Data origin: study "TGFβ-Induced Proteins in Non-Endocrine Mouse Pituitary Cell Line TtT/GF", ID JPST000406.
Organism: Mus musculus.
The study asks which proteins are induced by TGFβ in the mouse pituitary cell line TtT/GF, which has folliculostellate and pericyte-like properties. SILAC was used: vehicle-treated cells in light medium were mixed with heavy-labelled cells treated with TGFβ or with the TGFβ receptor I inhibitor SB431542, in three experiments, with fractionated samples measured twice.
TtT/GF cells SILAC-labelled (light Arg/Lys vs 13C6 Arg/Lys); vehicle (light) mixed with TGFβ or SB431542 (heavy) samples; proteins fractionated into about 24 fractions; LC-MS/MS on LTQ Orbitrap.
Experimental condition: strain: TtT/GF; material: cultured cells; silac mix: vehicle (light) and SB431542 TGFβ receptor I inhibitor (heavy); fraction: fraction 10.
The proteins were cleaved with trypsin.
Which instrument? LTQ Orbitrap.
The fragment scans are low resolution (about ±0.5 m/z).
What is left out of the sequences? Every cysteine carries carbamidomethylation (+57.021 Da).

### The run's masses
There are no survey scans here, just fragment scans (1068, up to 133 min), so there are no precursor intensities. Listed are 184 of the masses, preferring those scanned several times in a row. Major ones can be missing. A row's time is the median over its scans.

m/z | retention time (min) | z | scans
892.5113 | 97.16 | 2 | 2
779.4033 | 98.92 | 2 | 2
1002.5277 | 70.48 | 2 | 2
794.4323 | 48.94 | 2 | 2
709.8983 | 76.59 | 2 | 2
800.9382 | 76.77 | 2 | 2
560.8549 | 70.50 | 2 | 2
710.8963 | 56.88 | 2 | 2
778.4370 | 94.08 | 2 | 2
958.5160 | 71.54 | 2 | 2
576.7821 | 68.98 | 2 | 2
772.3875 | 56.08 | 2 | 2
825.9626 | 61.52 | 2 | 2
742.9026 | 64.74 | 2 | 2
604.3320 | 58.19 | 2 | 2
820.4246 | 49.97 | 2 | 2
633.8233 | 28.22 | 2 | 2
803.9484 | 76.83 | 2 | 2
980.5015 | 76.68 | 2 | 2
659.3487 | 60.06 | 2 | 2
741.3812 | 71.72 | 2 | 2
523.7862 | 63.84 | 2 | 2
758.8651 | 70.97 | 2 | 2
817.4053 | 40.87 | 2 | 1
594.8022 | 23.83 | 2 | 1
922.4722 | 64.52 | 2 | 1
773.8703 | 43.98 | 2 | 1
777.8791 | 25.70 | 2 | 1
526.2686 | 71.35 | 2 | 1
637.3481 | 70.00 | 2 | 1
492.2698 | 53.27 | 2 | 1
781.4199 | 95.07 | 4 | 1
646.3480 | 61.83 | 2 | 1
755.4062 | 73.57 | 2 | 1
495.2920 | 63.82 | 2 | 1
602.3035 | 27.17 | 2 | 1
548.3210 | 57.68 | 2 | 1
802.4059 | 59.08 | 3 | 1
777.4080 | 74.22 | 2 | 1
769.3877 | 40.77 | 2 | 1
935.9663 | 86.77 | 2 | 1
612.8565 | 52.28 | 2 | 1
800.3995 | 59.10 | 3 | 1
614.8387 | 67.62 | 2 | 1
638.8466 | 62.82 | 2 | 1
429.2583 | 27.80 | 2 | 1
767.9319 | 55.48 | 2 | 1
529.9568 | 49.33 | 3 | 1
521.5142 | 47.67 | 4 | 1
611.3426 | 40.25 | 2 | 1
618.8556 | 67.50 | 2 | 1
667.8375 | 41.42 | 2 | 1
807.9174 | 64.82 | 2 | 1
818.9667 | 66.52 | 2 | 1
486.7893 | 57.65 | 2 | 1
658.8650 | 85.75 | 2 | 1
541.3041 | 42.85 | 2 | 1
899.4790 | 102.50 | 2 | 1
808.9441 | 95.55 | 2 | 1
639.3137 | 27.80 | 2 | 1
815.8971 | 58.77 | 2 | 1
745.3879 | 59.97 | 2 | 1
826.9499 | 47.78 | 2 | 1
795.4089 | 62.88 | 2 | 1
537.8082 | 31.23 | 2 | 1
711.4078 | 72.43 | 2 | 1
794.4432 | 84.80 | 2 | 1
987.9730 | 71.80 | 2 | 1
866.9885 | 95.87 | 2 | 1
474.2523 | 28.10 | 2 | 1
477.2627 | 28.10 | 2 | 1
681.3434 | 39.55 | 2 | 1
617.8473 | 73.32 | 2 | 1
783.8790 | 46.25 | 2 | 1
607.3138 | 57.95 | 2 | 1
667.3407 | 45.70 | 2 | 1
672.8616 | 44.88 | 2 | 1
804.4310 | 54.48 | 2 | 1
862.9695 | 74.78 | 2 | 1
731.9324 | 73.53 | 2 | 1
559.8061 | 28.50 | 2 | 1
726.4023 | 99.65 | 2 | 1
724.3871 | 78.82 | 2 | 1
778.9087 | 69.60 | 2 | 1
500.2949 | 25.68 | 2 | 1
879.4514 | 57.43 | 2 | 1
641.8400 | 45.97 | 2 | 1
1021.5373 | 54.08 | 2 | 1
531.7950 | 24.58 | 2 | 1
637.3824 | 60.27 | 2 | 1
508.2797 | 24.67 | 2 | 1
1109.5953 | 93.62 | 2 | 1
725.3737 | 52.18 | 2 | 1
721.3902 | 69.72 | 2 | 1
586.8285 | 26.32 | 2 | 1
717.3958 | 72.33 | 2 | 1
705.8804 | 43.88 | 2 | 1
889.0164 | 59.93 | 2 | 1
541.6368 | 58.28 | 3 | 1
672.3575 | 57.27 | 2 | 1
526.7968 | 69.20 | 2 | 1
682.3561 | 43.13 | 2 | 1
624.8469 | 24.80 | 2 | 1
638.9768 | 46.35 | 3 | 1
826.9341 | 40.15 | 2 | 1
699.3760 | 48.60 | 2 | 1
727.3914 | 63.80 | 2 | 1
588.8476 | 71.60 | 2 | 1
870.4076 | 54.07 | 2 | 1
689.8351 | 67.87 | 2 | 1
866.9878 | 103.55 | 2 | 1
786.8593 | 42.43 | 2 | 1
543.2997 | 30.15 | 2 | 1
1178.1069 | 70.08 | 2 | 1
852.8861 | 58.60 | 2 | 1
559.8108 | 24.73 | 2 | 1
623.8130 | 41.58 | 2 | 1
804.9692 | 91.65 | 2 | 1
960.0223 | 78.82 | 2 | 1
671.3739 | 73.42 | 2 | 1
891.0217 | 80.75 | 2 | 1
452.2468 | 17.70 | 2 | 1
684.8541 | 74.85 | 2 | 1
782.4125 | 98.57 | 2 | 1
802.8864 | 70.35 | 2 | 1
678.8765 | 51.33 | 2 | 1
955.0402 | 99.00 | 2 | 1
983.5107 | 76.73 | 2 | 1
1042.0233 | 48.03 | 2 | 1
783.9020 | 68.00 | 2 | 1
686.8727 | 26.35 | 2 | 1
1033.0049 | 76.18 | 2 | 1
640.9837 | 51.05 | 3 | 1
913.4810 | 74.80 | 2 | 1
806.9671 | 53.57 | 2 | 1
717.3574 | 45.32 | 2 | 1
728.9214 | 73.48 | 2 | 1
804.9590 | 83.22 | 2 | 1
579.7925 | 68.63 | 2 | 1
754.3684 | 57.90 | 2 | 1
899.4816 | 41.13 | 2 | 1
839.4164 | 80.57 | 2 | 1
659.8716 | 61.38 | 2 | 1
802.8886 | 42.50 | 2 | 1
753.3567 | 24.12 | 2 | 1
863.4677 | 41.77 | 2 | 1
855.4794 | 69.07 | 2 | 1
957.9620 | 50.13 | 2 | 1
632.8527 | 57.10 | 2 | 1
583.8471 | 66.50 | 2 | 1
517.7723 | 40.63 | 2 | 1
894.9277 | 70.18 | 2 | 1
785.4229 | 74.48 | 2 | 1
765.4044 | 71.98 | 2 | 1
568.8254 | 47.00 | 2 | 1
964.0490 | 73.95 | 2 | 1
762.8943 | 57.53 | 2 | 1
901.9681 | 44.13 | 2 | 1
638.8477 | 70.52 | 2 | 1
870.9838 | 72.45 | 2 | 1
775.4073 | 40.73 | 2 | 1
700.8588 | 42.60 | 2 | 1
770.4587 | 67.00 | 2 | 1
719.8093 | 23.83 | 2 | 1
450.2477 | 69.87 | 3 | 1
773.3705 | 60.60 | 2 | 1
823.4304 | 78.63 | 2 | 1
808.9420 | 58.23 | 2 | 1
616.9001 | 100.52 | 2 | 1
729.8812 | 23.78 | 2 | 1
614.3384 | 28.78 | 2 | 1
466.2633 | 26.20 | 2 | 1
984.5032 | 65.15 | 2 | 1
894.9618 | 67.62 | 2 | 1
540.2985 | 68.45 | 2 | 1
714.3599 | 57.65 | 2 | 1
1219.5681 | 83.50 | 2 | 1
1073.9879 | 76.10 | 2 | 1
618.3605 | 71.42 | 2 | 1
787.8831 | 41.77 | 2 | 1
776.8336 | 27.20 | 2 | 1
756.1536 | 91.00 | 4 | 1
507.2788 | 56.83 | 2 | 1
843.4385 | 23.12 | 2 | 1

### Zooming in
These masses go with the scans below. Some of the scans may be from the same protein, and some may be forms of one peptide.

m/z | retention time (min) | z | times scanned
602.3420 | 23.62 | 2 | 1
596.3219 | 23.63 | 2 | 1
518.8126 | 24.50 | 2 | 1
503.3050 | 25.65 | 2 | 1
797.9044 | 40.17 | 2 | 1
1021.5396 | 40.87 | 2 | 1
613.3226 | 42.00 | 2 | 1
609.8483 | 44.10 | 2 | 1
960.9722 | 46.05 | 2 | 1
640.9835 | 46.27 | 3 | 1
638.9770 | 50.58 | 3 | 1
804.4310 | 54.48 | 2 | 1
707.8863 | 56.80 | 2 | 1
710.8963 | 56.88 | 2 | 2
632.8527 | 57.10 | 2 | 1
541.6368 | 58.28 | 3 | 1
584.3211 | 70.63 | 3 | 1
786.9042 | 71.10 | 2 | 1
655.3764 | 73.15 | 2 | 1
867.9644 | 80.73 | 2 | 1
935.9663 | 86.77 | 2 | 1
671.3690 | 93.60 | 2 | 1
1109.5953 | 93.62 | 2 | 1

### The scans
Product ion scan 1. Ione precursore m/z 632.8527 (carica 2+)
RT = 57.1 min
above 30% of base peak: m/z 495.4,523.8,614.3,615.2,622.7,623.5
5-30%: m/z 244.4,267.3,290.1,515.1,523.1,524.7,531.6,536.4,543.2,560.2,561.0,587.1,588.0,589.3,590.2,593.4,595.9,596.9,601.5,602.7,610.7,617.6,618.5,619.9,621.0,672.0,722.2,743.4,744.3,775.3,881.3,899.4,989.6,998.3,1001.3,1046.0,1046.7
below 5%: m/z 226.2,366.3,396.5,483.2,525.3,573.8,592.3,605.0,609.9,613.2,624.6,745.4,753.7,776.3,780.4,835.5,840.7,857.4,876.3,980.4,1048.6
Matched peaks:
* 267.3 = y2+
* 366.3 = y3+
* 495.4 = y10++
* 523.8 = y11++
* 525.3 = b6-H2O+
* 536.4 = y5+
* 543.2 = b6+
* 593.4 = y6+
* 623.5 = parent-H2O++
* 722.2 = y7+
* 835.5 = y8+
* 881.3 = b10-H2O+
* 899.4 = b10+
* 980.4 = b11-H2O+
* 989.6 = y10+
* 1046.7 = y11+
Putative peptide: AFGPGLEGGLVNK(+6)
ID confidence: 99%
Protein: Filamin-C (Flnc, Q8VHX6)

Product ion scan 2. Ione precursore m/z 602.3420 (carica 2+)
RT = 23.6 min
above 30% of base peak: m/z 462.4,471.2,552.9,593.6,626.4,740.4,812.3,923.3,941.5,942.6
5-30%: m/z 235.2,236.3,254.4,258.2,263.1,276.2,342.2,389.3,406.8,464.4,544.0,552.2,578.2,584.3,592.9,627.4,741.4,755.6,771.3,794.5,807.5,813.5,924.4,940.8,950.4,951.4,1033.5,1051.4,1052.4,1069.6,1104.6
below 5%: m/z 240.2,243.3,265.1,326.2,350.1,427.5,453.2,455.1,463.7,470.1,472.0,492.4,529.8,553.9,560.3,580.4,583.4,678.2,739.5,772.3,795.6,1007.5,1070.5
Matched peaks:
* 235.2 = a2+
* 263.1 = b2+
* 406.8 = y7++
* 462.4 = y8-H2O++
* 464.4 = y4+
* 471.2 = y8++
* 552.9 = y9++
* 560.3 = b5-H2O+
* 578.2 = b5+
* 593.6 = parent-H2O++
* 626.4 = y5+
* 627.4 = y5+ M+1
* 740.4 = b6+
* 741.4 = b6+ M+1
* 755.6 = y6+
* 794.5 = y7-H2O+
* 812.3 = y7+
* 941.5 = y8+
* 942.6 = y8+ M+1
* 950.4 = b8+
* 951.4 = b8+ M+1
* 1033.5 = b9-H2O+
* 1051.4 = b9+
* 1052.4 = b9+ M+1
* 1104.6 = y9+
Putative peptide: VYEGER(+6)PLTK(+6)
ID confidence: 99%
Protein: Endoplasmic reticulum chaperone BiP (Hspa5, P20029)

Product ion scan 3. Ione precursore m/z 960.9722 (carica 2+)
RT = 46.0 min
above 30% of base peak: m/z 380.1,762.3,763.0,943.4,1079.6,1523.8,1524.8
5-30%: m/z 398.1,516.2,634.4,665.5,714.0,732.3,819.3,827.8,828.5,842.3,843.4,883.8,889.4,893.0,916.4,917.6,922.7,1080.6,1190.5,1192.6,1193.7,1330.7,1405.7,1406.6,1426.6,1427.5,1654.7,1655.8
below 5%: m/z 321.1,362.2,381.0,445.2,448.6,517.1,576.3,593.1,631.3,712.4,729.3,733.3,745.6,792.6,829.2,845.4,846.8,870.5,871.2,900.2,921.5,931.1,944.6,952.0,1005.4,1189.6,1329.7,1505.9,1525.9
Matched peaks:
* 380.1 = b3-H2O+
* 381.0 = b3-H2O+ M+1
* 516.2 = y4+
* 517.1 = y4+ M+1
* 631.3 = y5+
* 665.5 = y11++
* 714.0 = y12++
* 729.3 = b6+
* 732.3 = y6+
* 733.3 = y6+ M+1
* 762.3 = y13++
* 827.8 = y14++
* 842.3 = b7+
* 843.4 = b7+ M+1
* 845.4 = y7+
* 916.4 = y8+
* 917.6 = y8+ M+1
* 952.0 = parent-H2O++
* 1005.4 = b8+
* 1079.6 = y9+
* 1080.6 = y9+ M+1
* 1189.6 = b10+
* 1192.6 = y10+
* 1193.7 = y10+ M+1
* 1329.7 = y11+
* 1405.7 = b12+
* 1406.6 = b12+ M+1
* 1426.6 = y12+
* 1427.5 = y12+ M+1
* 1505.9 = y13-H2O+
* 1523.8 = y13+
* 1524.8 = y13+ M+1
* 1654.7 = y14+
* 1655.8 = y14+ M+1
Putative peptide: HEMPPHIYAITDTAYR(+6)
ID confidence: 99%
Protein: Myosin-9 (Myh9, Q8VDD5)

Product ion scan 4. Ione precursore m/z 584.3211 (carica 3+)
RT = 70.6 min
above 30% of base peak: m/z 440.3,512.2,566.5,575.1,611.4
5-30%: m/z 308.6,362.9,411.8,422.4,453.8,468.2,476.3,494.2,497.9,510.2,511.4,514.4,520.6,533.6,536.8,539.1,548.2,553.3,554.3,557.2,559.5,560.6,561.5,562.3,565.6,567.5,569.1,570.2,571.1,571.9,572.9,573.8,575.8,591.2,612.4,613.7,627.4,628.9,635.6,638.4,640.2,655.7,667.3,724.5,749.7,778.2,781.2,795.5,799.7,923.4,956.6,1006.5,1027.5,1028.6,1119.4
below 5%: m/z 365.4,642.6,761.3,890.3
Matched peaks:
* 362.9 = y6++
* 365.4 = y3-H2O+
* 440.3 = a4+
* 468.2 = b4+
* 514.4 = b9++
* 571.1 = b10++
* 611.4 = y5+
* 612.4 = y5+ M+1
* 627.4 = b11++
* 642.6 = y11++
* 724.5 = y6+
* 749.7 = b13++
* 795.5 = y7+
* 923.4 = y8+
* 956.6 = b8+
* 1027.5 = b9+
Putative peptide: K(+6)YGISLCQAILDETK(+6)
ID confidence: 99%
Protein: Annexin A1 (Anxa1, P10107)

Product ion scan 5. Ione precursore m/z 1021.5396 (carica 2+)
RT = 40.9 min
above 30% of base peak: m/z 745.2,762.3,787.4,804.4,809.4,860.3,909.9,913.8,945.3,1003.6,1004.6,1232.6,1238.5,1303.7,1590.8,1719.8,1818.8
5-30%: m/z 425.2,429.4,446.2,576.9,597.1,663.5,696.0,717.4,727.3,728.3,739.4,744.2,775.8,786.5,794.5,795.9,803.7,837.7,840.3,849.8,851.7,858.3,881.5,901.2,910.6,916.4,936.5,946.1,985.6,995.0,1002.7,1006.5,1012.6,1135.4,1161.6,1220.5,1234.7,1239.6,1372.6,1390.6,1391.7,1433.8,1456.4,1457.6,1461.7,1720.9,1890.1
Matched peaks:
* 696.0 = b14++
* 739.4 = y7+
* 786.5 = b8-H2O+
* 787.4 = b8-NH3+
* 795.9 = b16++
* 804.4 = b8+
* 860.3 = b17++
* 881.5 = y9+
* 909.9 = b18++
* 913.8 = y18++
* 945.3 = b19++
* 1012.6 = parent-H2O++
* 1161.6 = b11+
* 1220.5 = y12-H2O+
* 1232.6 = b12+
* 1238.5 = y12+
* 1239.6 = y12+ M+1
* 1303.7 = b13+
* 1372.6 = b14-H2O+
* 1390.6 = b14+
* 1391.7 = b14+ M+1
* 1457.6 = y14+
* 1461.7 = b15+
* 1590.8 = b16+
* 1719.8 = b17+
* 1720.9 = b17+ M+1
* 1818.8 = b18+
* 1890.1 = b19+
Putative peptide: SQGAIQGR(+6)PPYAASAEEVAK(+6)
ID confidence: 99%
Protein: Constitutive coactivator of PPAR-gamma-like protein 1 (FAM120A, Q6A0A9)

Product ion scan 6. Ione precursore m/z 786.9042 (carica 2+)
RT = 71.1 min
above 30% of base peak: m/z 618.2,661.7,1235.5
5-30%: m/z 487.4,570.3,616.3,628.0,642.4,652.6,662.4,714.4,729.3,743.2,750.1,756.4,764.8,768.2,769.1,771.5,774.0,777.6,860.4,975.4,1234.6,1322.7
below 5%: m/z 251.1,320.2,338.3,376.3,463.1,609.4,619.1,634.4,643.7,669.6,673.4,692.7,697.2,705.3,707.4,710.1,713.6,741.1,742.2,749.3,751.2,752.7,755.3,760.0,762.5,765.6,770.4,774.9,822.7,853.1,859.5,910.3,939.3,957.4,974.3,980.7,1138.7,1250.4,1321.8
Matched peaks:
* 251.1 = b2+
* 320.2 = b3-H2O+
* 487.4 = y4+
* 616.3 = y5+
* 618.2 = y10++
* 652.6 = y11-H2O++
* 661.7 = y11++
* 729.3 = y6+
* 743.2 = y12++
* 777.6 = parent-H2O++
* 860.4 = y7+
* 939.3 = b8-H2O+
* 975.4 = y8+
* 1235.5 = y10+
* 1322.7 = y11+
Putative peptide: SYSPYDMLESIK(+6)K(+6)
ID confidence: 99%
Protein: Annexin A2 (Anxa2, P07356)

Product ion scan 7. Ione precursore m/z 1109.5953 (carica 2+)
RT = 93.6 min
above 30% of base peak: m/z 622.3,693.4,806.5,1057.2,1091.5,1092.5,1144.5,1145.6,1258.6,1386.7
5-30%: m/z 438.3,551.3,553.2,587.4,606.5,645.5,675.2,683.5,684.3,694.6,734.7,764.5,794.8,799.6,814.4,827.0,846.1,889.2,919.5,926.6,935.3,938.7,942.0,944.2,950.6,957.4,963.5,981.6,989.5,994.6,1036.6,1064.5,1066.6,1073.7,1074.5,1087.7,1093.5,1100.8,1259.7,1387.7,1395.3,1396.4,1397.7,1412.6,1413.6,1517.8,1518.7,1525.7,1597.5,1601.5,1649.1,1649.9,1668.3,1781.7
Matched peaks:
* 438.3 = y3+
* 551.3 = y4+
* 553.2 = b5-NH3+
* 622.3 = y5+
* 683.5 = b6-H2O+
* 684.3 = b6-NH3+
* 693.4 = y6+
* 694.6 = y6+ M+1
* 806.5 = y7+
* 814.4 = b7-H2O+
* 889.2 = y15++
* 919.5 = y8+
* 938.7 = y16++
* 1074.5 = b9+
* 1100.8 = parent-H2O++
* 1144.5 = y10+
* 1145.6 = y10+ M+1
* 1258.6 = y11+
* 1259.7 = y11+ M+1
* 1386.7 = y12+
* 1387.7 = y12+ M+1
* 1412.6 = b12+
* 1413.6 = b12+ M+1
* 1517.8 = y13+
* 1518.7 = y13+ M+1
* 1525.7 = b13+
* 1649.9 = b15-H2O+
Putative peptide: QLTVQMMQNPQILAALQER(+6)
ID confidence: 99%
Protein: Nucleosome assembly protein 1-like 1 (Nap1l1, P28656)

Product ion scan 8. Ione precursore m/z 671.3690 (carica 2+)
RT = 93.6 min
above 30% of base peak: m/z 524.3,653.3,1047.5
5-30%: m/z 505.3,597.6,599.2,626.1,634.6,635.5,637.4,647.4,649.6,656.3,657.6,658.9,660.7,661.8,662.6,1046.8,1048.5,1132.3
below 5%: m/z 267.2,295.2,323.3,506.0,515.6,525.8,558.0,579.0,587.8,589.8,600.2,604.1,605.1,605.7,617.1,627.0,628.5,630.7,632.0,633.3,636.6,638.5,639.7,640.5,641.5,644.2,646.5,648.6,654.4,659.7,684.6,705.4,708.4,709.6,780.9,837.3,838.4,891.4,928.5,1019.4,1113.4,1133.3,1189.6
Matched peaks:
* 267.2 = a2+
* 295.2 = b2+
* 323.3 = y3+
* 505.3 = b4+
* 524.3 = y9++
* 637.4 = y5+
* 638.5 = y5+ M+1
* 662.6 = parent-H2O++
* 705.4 = b6+
* 708.4 = y6+
* 709.6 = y6+ M+1
* 891.4 = b7+
* 1019.4 = b8+
* 1047.5 = y9+
* 1048.5 = y9+ M+1
* 1189.6 = b10+
Putative peptide: FFPLEAWQIGK(+6)
ID confidence: 99%
Protein: glutathione transferase (Gm20441, G3UYJ7)

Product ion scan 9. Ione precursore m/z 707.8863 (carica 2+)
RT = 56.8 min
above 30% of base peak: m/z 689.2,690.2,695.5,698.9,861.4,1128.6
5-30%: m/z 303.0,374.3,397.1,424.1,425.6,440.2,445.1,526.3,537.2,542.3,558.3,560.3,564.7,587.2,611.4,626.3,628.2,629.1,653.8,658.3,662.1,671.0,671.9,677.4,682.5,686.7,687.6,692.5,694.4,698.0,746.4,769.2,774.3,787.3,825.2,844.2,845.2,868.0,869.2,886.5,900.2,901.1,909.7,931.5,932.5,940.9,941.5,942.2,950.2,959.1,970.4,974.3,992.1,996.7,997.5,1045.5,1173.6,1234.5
Matched peaks:
* 374.3 = y3+
* 424.1 = b4-NH3+
* 445.1 = y4+
* 526.3 = a5+
* 537.2 = b5-NH3+
* 558.3 = y5+
* 587.2 = y11++
* 698.9 = parent-H2O++
* 774.3 = y7+
* 844.2 = y8-NH3+
* 845.2 = y8-NH3+ M+1
* 861.4 = y8+
* 970.4 = b9+
* 974.3 = y9+
* 1045.5 = y10+
* 1173.6 = y11+
Putative peptide: QLQALSSELAQAR
ID confidence: 99%
Protein: Radixin (Rdx, P26043)

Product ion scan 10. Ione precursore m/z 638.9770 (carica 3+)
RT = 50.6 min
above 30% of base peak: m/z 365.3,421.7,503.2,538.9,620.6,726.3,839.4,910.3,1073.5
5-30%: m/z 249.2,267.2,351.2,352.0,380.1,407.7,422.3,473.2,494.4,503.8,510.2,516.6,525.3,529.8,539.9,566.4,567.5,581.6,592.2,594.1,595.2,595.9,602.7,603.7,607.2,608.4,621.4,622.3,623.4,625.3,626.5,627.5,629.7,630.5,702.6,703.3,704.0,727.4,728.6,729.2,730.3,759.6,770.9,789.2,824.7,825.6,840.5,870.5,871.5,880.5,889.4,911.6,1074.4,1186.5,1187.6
Against scan 3, the neutral mass is about 6.02 Da lighter. Recurring here: scan 3's b6+. Shifted by that mass: that scan's y4+ to 510.2, y5+ to 625.3, y6+ to 726.3, y7+ to 839.4, y8+ to 910.3.
Matched peaks:
* 249.2 = b2-H2O+
* 267.2 = b2+
* 365.3 = b6++
* 380.1 = b3-H2O+
* 421.7 = b7++
* 503.2 = b8++
* 510.2 = y4+
* 529.8 = b9-H2O++
* 538.9 = b9++
* 592.2 = b5+
* 594.1 = y10++
* 595.2 = b10++
* 607.2 = y5-H2O+
* 625.3 = y5+
* 703.3 = b12++
* 726.3 = y6+
* 727.4 = y6+ M+1
* 729.2 = b6+
* 730.3 = b6+ M+1
* 759.6 = y13++
* 789.2 = b14++
* 824.7 = y14++
* 839.4 = y7+
* 840.5 = y7+ M+1
* 880.5 = y15-H2O++
* 889.4 = y15++
* 910.3 = y8+
* 1073.5 = y9+
* 1074.4 = y9+ M+1
* 1186.5 = y10+
* 1187.6 = y10+ M+1
Putative peptide: HEMPPHIYAITDTAYR
ID confidence: 99%
Protein: Myosin-9 (Myh9, Q8VDD5)

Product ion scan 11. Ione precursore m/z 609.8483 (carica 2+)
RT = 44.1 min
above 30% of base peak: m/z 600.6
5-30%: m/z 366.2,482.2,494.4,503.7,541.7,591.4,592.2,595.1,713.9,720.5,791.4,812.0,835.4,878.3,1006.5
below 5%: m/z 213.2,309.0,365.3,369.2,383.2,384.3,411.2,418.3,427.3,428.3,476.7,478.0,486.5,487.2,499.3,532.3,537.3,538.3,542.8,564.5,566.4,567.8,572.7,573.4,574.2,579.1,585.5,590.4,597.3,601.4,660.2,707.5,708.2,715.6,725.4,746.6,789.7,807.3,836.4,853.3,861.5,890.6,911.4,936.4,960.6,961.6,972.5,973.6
Matched peaks:
* 366.2 = y3+
* 411.2 = b4-NH3+
* 428.3 = b4+
* 482.2 = b5-NH3+
* 494.4 = y4+
* 600.6 = parent-H2O++
* 720.5 = y6+
* 791.4 = y7+
* 835.4 = b8-H2O+
* 961.6 = y9+
Putative peptide: QEAVALLQGQR(+6)
ID confidence: 99%
Protein: Adapter molecule crk (Crk, Q64010)

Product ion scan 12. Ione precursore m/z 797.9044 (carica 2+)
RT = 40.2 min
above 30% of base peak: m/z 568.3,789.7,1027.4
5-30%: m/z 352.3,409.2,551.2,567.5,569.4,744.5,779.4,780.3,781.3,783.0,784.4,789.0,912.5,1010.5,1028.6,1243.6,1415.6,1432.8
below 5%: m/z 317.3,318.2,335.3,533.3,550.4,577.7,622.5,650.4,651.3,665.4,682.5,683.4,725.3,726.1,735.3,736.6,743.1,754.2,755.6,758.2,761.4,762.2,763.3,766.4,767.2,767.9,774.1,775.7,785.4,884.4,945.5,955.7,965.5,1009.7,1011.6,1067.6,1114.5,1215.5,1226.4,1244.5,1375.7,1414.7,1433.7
Matched peaks:
* 317.3 = b3+
* 335.3 = y3-NH3+
* 352.3 = y3+
* 551.2 = y5-NH3+
* 568.3 = y5+
* 569.4 = y5+ M+1
* 650.4 = b6+
* 651.3 = b6+ M+1
* 665.4 = y6-H2O+
* 683.4 = y6+
* 789.0 = parent-H2O++
* 912.5 = b8+
* 945.5 = y8+
* 1010.5 = b9-NH3+
* 1011.6 = b9-NH3+ M+1
* 1027.4 = b9+
* 1028.6 = b9+ M+1
* 1114.5 = b10+
* 1243.6 = b11+
* 1244.5 = b11+ M+1
* 1375.7 = y12+
* 1432.8 = y13+
* 1433.7 = y13+ M+1
Putative peptide: R(+6)GPGLYYVDSEGNR(+6)
ID confidence: 99%
Protein: Proteasome subunit beta type-5 (Psmb5, O55234)

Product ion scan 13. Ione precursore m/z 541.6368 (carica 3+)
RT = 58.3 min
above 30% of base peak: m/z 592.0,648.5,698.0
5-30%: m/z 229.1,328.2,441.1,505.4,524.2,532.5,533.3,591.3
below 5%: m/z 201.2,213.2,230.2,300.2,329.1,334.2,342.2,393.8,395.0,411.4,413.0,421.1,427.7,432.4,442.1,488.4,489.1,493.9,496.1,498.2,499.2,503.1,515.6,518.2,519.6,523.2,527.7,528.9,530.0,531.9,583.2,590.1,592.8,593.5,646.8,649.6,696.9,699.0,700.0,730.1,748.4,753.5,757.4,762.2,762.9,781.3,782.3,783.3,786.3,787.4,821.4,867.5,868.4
Matched peaks:
* 201.2 = a2+
* 229.1 = b2+
* 328.2 = b3+
* 393.8 = y7++
* 441.1 = b4+
* 442.1 = b4+ M+1
* 592.0 = y11++
* 648.5 = y12++
* 698.0 = y13++
* 786.3 = y7+
* 787.4 = y7+ M+1
Putative peptide: VEVLPVSLPGEHGQR(+6)
ID confidence: 99%
Protein: Fibronectin (Fn1, P11276)

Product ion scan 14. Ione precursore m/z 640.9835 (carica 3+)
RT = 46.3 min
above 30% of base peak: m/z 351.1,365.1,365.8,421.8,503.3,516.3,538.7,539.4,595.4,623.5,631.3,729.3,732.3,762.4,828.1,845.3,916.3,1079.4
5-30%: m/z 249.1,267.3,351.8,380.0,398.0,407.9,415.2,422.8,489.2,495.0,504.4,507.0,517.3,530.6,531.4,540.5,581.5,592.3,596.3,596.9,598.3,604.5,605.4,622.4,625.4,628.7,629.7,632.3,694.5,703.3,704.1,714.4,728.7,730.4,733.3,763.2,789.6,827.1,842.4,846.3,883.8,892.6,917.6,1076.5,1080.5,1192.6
Same neutral mass as scan 3, in a different charge state and at about the same time. Shared peaks include that scan's y5+, y6+, y7+, y8+, y9+, y10+, y13++ and y14++.
Matched peaks:
* 249.1 = b2-H2O+
* 365.1 = b6++
* 380.0 = b3-H2O+
* 398.0 = b3+
* 415.2 = y3+
* 421.8 = b7++
* 495.0 = b4+
* 503.3 = b8++
* 516.3 = y4+
* 517.3 = y4+ M+1
* 538.7 = b9++
* 592.3 = b5+
* 595.4 = b10++ or y15+++
* 596.9 = y10++
* 631.3 = y5+
* 632.3 = y5+ M+1
* 694.5 = b12-H2O++
* 703.3 = b12++
* 729.3 = b6+
* 730.4 = b6+ M+1
* 732.3 = y6+
* 733.3 = y6+ M+1
* 762.4 = y13++
* 789.6 = b14++
* 828.1 = y14++
* 842.4 = b7+
* 845.3 = y7+
* 846.3 = y7+ M+1
* 892.6 = y15++
* 916.3 = y8+
* 1076.5 = b9+
* 1079.4 = y9+
* 1080.5 = y9+ M+1
* 1192.6 = y10+
Putative peptide: HEMPPHIYAITDTAYR(+6)
ID confidence: 99%
Protein: Myosin-9 (Myh9, Q8VDD5)

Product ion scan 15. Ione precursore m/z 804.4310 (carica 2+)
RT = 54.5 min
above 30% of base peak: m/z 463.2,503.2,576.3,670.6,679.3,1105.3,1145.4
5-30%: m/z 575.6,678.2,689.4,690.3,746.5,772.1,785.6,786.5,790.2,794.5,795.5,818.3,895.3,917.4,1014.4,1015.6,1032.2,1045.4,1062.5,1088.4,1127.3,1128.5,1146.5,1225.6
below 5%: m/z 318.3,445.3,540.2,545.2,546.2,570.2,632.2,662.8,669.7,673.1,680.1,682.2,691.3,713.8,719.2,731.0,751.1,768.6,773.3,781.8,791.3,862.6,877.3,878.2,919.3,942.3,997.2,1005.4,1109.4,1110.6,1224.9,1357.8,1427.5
Matched peaks:
* 463.2 = y4+
* 545.2 = b5-H2O+
* 546.2 = b5-NH3+
* 576.3 = y5+
* 673.1 = b6-H2O+
* 679.3 = y12++
* 689.4 = y6+
* 690.3 = y6+ M+1
* 772.1 = b7-H2O+
* 790.2 = b7+
* 791.3 = b7+ M+1
* 818.3 = y7+
* 917.4 = y8+
* 919.3 = b8+
* 1014.4 = b9-H2O+
* 1015.6 = b9-H2O+ M+1
* 1032.2 = b9+
* 1045.4 = y9+
* 1127.3 = b10-H2O+
* 1145.4 = b10+
* 1225.6 = b11-NH3+
* 1357.8 = y12+
* 1427.5 = b13+
Putative peptide: YSPNTQVEILPQGR(+6)
ID confidence: 99%
Protein: Macrophage-capping protein (Capg, P24452)

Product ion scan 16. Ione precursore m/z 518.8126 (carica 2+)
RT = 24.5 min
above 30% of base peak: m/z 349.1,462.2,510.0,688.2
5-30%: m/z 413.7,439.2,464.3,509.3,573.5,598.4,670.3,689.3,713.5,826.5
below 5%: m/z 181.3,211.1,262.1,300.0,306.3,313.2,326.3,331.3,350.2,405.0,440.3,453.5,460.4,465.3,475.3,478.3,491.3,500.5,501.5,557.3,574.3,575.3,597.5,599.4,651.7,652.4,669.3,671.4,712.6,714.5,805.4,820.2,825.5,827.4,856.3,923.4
Matched peaks:
* 181.3 = y1+
* 211.1 = b2+
* 306.3 = b3-H2O+
* 331.3 = y3-H2O+
* 349.1 = y3+
* 350.2 = y3+ M+1
* 413.7 = y7++
* 439.2 = b4+
* 440.3 = b4+ M+1
* 462.2 = y8++
* 464.3 = y4+
* 465.3 = y4+ M+1
* 510.0 = parent-H2O++
* 573.5 = b5+
* 574.3 = b5+ M+1
* 598.4 = y5+
* 599.4 = y5+ M+1
* 670.3 = b6-H2O+
* 688.2 = b6+
* 689.3 = b6+ M+1
* 713.5 = y6+
* 714.5 = y6+ M+1
* 826.5 = y7+
* 827.4 = y7+ M+1
Putative peptide: LPLDK(+6)DPAR(+6)
ID confidence: 99%
Protein: Plectin (Plec, Q9QXS1)

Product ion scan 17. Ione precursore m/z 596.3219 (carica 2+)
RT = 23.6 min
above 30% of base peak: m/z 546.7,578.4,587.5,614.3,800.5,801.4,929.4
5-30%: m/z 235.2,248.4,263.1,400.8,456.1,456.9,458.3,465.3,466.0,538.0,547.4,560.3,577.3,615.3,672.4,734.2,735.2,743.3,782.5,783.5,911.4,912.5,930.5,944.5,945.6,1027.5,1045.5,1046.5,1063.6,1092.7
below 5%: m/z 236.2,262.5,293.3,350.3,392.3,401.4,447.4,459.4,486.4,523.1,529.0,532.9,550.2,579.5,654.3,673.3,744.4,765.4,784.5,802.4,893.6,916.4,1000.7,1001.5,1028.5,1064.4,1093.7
Relative to scan 2, the neutral mass is about 12.04 Da lighter. Recurring here: that scan's b2+ and b5+. Shifted by that mass, divided by the ion's charge: that scan's y5+ to 614.3, y6+ to 743.3, y7+ to 800.5, y7++ to 400.8, y8+ to 929.4.
Matched peaks:
* 235.2 = a2+
* 263.1 = b2+
* 392.3 = b3+
* 400.8 = y7++
* 458.3 = y4+
* 459.4 = y4+ M+1
* 465.3 = y8++
* 538.0 = y9-H2O++
* 546.7 = y9++
* 560.3 = b5-H2O+
* 578.4 = b5+
* 579.5 = b5+ M+1
* 587.5 = parent-H2O++
* 614.3 = y5+
* 615.3 = y5+ M+1
* 734.2 = b6+
* 735.2 = b6+ M+1
* 743.3 = y6+
* 744.4 = y6+ M+1
* 800.5 = y7+
* 801.4 = y7+ M+1
* 911.4 = y8-H2O+
* 912.5 = y8-H2O+ M+1
* 929.4 = y8+
* 930.5 = y8+ M+1
* 944.5 = b8+
* 945.6 = b8+ M+1
* 1027.5 = b9-H2O+
* 1045.5 = b9+
* 1046.5 = b9+ M+1
* 1092.7 = y9+
* 1093.7 = y9+ M+1
Putative peptide: VYEGERPLTK
ID confidence: 99%
Protein: Endoplasmic reticulum chaperone BiP (Hspa5, P20029)

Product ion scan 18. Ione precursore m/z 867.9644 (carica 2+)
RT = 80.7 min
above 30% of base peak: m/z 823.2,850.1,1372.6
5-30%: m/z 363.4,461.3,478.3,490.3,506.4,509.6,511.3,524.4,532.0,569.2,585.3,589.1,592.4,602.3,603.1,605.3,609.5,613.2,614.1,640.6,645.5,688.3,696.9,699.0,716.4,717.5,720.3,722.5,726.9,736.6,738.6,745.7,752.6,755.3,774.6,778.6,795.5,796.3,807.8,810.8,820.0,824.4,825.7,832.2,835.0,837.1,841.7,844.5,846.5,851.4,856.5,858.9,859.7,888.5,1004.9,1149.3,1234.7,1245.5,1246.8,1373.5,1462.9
Matched peaks: none
Putative peptide: no reliable match

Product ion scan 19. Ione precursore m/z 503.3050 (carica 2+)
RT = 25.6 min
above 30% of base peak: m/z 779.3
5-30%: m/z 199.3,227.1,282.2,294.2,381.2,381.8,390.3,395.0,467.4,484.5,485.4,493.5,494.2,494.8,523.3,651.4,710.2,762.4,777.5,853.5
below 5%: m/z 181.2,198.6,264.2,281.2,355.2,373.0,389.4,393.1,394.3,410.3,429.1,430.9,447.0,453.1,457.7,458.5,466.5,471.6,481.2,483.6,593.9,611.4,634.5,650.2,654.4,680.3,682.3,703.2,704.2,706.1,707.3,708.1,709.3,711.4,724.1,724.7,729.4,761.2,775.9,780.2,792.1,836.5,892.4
Matched peaks:
* 199.3 = a2+
* 227.1 = b2+
* 264.2 = y2-H2O+
* 282.2 = y2+
* 355.2 = b3+
* 381.2 = y6-H2O++
* 390.3 = y6++
* 494.2 = parent-H2O++
* 523.3 = y4+
* 611.4 = b5+
* 651.4 = y5+
* 762.4 = y6-NH3+
* 779.3 = y6+
* 780.2 = y6+ M+1
* 836.5 = b7-NH3+
* 853.5 = b7+
* 892.4 = y7+
Putative peptide: LIQQQLEK(+6)
ID confidence: 99%
Protein: Signal recognition particle receptor subunit beta (Srprb, P47758)

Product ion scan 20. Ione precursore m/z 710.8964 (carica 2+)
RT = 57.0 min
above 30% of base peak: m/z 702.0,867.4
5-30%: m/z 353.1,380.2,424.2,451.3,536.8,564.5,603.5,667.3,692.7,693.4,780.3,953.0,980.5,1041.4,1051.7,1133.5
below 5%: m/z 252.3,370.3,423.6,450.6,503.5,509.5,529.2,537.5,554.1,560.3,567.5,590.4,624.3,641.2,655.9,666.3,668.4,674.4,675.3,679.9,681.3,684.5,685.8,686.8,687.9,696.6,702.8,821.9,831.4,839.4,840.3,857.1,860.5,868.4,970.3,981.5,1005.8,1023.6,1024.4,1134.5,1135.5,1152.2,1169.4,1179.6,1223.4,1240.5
Compared with scan 9, this peptide measures about 6.02 Da heavier. Shifted by that mass: scan 9's y3+ to 380.2, y4+ to 451.3, y5+ to 564.5, y7+ to 780.3, y8+ to 867.4.
Matched peaks:
* 252.3 = y2+
* 353.1 = b3-NH3+
* 370.3 = b3+
* 380.2 = y3+
* 424.2 = b4-NH3+
* 451.3 = y4+
* 564.5 = y5+
* 624.3 = b6-NH3+
* 641.2 = b6+
* 693.4 = y6+
* 702.0 = parent-H2O++
* 780.3 = y7+
* 839.4 = b8-H2O+
* 867.4 = y8+
* 868.4 = y8+ M+1
* 980.5 = y9+
* 981.5 = y9+ M+1
* 1023.6 = b10-H2O+
* 1024.4 = b10-NH3+
* 1041.4 = b10+
* 1051.7 = y10+
* 1179.6 = y11+
* 1240.5 = b12+
Putative peptide: QLQALSSELAQAR(+6)
ID confidence: 99%
Protein: Radixin (Rdx, P26043)

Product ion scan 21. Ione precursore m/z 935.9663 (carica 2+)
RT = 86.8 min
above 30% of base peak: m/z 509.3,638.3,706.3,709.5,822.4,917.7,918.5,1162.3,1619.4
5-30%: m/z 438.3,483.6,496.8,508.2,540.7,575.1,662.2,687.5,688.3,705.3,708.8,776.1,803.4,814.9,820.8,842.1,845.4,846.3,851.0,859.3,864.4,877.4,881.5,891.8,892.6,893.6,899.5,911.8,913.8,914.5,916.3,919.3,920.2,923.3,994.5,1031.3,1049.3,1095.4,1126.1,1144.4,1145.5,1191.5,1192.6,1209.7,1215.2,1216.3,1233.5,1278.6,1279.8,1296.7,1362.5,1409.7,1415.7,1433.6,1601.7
Matched peaks: none
Putative peptide: no reliable match

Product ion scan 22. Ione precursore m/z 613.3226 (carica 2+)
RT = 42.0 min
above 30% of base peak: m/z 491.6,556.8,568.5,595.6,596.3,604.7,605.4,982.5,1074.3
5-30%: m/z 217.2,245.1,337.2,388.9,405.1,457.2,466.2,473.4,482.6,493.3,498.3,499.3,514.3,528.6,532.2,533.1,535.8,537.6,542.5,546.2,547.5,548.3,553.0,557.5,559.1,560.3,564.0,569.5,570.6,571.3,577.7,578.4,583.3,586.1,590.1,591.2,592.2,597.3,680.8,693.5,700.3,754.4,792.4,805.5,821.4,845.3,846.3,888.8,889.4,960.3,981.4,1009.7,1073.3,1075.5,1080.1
Matched peaks:
* 217.2 = a2+
* 245.1 = b2+
* 337.2 = y3+
* 405.1 = b3+
* 466.2 = y4+
* 491.6 = y8++
* 548.3 = y5-NH3+ or y9++
* 604.7 = parent-H2O++
* 693.5 = y6+
* 821.4 = y7+
* 889.4 = b7+
* 960.3 = b8+
* 981.4 = y8+
Putative peptide: MICQQVEAIK(+6)
ID confidence: 99%
Protein: E3 SUMO-protein ligase RanBP2 (Ranbp2, Q9ERU9)

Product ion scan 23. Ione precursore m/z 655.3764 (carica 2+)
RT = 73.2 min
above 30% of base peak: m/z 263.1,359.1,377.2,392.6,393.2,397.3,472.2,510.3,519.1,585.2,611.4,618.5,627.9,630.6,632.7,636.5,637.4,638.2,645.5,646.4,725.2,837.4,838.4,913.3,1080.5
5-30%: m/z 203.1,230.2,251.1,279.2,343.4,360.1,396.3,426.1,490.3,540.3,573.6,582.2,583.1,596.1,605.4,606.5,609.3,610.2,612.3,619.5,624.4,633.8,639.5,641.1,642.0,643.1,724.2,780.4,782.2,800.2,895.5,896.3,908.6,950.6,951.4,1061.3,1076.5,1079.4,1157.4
Matched peaks:
* 230.2 = b2+
* 359.1 = b3+
* 397.3 = y3+
* 472.2 = b4+
* 510.3 = y4+
* 585.2 = b5+
* 638.2 = y5+
* 725.2 = y6+
* 782.2 = b7-H2O+
* 800.2 = b7+
* 838.4 = y7+
* 895.5 = b8-H2O+
* 896.3 = b8-H2O+ M+1
* 913.3 = b8+
* 951.4 = y8+
* 1080.5 = y9+
* 1157.4 = b10+
Putative peptide: TQEILSQLPFK(+6)
ID confidence: 99%
Protein: Glutaredoxin-1 (Glrx, Q9QUH0)

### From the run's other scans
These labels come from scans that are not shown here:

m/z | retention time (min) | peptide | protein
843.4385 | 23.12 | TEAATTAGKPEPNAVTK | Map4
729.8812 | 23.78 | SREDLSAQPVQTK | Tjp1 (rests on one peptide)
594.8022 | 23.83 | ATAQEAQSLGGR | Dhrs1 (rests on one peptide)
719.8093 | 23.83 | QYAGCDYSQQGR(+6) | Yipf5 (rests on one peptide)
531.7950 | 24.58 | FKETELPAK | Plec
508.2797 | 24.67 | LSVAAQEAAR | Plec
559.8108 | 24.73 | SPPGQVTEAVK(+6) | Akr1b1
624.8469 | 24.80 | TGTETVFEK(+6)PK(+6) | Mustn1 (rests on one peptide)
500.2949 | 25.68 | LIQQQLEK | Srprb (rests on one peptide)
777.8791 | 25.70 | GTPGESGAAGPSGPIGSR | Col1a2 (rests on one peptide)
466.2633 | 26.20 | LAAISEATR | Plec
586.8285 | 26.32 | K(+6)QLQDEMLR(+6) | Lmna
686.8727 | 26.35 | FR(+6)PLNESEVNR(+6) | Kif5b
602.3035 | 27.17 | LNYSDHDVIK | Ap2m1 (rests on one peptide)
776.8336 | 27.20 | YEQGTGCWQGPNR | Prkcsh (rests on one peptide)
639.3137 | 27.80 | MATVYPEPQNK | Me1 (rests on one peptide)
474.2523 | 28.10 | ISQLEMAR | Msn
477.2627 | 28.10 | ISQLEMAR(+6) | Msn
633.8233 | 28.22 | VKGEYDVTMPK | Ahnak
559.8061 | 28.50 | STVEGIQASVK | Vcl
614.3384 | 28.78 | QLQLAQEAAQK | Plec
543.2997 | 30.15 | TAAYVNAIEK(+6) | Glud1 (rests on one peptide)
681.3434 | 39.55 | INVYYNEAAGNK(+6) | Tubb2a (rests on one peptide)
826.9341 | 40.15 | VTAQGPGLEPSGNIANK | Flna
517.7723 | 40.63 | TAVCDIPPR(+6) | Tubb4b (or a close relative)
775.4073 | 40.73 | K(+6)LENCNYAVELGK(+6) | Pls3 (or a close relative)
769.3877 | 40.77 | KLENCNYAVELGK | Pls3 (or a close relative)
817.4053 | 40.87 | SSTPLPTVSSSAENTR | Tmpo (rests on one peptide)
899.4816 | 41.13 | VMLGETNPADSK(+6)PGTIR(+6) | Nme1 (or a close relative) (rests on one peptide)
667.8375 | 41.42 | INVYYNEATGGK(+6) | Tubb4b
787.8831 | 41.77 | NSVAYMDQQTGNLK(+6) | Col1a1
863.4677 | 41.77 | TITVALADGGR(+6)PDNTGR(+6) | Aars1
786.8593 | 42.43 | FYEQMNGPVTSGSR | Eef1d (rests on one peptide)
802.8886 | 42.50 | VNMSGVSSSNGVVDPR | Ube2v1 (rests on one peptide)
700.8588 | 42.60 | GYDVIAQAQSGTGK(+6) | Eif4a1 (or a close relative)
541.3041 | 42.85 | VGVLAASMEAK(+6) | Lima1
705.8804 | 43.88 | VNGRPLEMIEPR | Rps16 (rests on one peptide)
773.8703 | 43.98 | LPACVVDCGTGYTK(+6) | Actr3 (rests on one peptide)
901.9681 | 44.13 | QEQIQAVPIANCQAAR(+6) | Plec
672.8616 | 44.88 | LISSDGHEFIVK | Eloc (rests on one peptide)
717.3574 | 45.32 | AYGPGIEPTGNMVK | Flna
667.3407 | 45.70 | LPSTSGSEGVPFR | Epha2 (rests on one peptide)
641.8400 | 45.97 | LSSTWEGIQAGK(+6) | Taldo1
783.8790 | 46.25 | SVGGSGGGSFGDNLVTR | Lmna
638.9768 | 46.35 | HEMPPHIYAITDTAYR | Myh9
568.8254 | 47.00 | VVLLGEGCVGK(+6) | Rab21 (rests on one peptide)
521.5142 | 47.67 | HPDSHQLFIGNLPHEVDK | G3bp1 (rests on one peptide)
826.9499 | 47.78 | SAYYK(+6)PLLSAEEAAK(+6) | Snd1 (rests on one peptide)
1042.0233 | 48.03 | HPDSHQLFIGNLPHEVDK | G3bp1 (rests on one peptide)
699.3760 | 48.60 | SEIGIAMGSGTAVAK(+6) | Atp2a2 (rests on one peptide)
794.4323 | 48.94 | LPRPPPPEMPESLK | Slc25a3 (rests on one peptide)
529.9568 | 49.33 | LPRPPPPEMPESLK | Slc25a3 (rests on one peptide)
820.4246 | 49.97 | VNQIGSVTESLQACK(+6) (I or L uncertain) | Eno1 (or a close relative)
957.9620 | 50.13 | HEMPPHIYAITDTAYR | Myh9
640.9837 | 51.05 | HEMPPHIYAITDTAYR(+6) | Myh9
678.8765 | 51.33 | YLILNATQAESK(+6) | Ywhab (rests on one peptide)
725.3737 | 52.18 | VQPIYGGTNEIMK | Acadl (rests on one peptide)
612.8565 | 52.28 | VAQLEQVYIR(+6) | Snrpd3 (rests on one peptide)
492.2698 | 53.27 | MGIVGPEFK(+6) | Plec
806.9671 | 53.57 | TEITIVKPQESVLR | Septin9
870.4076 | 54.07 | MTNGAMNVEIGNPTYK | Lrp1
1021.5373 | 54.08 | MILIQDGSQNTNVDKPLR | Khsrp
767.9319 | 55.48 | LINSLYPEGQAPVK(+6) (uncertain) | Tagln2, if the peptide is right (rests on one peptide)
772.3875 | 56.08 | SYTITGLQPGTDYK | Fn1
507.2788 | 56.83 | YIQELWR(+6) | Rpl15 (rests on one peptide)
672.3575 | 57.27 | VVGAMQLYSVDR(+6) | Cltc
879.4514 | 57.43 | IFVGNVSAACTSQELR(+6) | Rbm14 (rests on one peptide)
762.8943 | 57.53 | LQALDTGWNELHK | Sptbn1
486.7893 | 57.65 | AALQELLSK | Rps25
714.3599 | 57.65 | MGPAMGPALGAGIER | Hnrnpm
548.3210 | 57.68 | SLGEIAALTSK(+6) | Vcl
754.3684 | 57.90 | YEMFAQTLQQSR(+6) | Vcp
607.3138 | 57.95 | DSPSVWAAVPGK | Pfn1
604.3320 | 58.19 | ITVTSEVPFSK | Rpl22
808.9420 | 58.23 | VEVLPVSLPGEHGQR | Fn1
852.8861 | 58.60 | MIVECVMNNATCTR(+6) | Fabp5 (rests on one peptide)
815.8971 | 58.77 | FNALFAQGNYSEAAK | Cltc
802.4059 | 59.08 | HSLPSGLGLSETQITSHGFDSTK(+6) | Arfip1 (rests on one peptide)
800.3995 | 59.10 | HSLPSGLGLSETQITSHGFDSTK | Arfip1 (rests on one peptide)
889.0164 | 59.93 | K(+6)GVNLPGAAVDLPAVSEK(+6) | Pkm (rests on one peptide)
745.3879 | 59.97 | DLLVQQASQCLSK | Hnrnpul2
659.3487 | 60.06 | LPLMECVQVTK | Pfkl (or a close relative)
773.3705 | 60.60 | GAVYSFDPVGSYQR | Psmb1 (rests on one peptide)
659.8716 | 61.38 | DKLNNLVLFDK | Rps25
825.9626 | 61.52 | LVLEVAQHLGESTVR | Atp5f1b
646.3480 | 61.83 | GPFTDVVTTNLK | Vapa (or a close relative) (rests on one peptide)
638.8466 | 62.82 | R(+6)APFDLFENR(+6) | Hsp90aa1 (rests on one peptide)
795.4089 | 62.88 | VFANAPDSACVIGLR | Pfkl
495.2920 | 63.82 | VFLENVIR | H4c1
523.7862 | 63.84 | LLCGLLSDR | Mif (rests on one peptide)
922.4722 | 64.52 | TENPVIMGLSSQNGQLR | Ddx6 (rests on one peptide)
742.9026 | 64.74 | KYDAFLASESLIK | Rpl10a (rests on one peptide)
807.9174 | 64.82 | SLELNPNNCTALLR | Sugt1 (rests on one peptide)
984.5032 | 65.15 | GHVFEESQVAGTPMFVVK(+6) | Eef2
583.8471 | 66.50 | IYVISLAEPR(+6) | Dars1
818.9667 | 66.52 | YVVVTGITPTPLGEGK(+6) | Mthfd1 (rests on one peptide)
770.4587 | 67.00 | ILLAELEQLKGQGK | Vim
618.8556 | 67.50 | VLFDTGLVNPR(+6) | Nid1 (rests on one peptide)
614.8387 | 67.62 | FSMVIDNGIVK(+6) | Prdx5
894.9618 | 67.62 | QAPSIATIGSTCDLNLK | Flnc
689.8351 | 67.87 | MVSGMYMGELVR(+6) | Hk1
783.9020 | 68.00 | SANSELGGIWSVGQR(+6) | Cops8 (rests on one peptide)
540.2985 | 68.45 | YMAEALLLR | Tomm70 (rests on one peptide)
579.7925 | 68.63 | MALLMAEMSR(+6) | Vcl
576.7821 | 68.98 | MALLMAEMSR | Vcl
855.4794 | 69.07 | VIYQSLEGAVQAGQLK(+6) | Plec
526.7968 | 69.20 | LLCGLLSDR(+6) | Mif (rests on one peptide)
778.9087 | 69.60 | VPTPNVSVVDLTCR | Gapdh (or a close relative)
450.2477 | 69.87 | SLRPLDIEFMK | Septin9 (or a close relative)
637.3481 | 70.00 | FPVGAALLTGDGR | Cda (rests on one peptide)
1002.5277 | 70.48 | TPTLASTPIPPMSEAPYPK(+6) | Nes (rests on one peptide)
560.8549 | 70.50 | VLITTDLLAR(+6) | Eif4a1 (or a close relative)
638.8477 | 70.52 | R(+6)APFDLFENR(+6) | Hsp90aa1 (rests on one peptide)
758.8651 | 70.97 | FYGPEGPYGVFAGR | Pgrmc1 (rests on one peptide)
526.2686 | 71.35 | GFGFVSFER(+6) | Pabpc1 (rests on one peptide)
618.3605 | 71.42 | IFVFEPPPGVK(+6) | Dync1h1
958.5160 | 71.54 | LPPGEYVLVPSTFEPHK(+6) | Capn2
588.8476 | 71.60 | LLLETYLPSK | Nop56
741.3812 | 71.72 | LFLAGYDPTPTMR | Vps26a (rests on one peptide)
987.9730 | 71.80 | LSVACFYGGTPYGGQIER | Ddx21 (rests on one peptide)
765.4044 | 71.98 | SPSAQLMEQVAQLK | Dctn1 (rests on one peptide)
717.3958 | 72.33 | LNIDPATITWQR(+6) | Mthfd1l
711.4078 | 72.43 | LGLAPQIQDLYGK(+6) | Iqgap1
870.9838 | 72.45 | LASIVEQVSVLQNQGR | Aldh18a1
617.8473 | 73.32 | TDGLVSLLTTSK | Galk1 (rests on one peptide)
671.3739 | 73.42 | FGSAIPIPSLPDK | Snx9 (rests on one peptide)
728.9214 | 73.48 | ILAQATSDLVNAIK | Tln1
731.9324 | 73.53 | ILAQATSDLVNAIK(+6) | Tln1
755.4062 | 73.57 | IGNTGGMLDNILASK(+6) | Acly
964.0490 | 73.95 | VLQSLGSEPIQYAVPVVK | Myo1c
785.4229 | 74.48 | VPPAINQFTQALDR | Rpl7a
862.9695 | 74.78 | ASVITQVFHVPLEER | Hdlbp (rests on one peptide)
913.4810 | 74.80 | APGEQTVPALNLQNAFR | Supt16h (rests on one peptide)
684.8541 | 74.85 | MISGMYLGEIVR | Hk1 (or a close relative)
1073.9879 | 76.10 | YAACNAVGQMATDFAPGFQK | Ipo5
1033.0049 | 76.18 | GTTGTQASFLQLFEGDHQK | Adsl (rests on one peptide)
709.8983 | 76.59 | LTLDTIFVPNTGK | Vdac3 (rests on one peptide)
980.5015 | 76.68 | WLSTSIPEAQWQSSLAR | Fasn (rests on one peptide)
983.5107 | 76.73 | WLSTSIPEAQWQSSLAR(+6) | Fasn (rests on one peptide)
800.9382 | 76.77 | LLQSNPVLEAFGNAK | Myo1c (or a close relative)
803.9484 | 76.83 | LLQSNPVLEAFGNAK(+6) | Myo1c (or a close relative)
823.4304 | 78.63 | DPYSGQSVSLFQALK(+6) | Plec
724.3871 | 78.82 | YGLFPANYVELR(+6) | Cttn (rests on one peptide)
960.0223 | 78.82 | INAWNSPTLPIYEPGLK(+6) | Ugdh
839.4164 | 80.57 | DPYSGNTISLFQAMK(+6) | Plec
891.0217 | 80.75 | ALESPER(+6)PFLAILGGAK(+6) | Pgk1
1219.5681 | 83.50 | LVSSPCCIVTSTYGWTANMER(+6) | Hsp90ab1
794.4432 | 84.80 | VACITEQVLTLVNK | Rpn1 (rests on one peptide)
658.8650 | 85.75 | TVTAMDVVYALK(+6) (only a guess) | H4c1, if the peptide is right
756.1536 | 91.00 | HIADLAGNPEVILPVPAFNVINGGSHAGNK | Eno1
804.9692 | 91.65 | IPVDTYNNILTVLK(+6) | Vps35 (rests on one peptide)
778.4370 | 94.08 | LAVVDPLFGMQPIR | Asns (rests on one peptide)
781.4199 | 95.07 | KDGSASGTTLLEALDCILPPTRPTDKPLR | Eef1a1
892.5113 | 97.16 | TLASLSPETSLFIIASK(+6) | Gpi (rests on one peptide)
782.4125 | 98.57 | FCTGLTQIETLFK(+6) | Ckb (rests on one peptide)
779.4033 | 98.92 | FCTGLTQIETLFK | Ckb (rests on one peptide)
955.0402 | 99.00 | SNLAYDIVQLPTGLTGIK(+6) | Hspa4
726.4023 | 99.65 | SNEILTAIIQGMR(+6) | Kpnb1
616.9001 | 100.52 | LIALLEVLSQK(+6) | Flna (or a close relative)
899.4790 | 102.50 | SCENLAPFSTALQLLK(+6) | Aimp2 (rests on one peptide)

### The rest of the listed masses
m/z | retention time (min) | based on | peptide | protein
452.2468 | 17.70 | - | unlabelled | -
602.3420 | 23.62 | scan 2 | VYEGER(+6)PLTK(+6) | Hspa5
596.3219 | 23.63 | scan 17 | VYEGERPLTK | Hspa5
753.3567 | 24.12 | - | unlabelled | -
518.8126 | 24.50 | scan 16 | LPLDK(+6)DPAR(+6) | Plec
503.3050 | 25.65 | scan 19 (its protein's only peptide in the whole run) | LIQQQLEK(+6) | Srprb (rests on one peptide)
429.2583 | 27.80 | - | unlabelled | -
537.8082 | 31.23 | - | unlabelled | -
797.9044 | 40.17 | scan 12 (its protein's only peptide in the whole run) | R(+6)GPGLYYVDSEGNR(+6) | Psmb5 (rests on one peptide)
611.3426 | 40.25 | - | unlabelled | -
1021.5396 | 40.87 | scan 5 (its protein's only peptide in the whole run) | SQGAIQGR(+6)PPYAASAEEVAK(+6) | FAM120A (rests on one peptide)
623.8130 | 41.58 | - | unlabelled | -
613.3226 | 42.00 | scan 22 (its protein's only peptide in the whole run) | MICQQVEAIK(+6) | Ranbp2 (rests on one peptide)
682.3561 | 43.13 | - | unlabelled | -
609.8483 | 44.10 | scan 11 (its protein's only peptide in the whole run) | QEAVALLQGQR(+6) | Crk (rests on one peptide)
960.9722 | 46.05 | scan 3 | HEMPPHIYAITDTAYR(+6) | Myh9
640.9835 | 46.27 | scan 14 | HEMPPHIYAITDTAYR(+6) | Myh9
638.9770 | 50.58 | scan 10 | HEMPPHIYAITDTAYR | Myh9
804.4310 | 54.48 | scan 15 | YSPNTQVEILPQGR(+6) | Capg
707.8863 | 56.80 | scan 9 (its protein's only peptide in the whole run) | QLQALSSELAQAR | Rdx (rests on one peptide)
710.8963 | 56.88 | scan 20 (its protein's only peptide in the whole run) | QLQALSSELAQAR(+6) | Rdx (rests on one peptide)
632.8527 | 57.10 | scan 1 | AFGPGLEGGLVNK(+6) | Flnc
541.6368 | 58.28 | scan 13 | VEVLPVSLPGEHGQR(+6) | Fn1
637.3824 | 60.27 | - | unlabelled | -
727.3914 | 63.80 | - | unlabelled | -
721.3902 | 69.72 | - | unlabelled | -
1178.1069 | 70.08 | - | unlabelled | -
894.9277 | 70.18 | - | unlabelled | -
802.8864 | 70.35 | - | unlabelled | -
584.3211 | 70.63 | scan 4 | K(+6)YGISLCQAILDETK(+6) | Anxa1
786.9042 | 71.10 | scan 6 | SYSPYDMLESIK(+6)K(+6) | Anxa2
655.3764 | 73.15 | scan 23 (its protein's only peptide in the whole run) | TQEILSQLPFK(+6) | Glrx (rests on one peptide)
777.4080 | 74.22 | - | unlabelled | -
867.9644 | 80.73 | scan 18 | unlabelled | -
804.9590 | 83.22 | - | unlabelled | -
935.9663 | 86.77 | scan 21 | unlabelled | -
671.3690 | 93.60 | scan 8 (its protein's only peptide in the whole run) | FFPLEAWQIGK(+6) | glutathione transferase (G3UYJ7) (rests on one peptide)
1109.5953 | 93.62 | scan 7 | QLTVQMMQNPQILAALQER(+6) | Nap1l1
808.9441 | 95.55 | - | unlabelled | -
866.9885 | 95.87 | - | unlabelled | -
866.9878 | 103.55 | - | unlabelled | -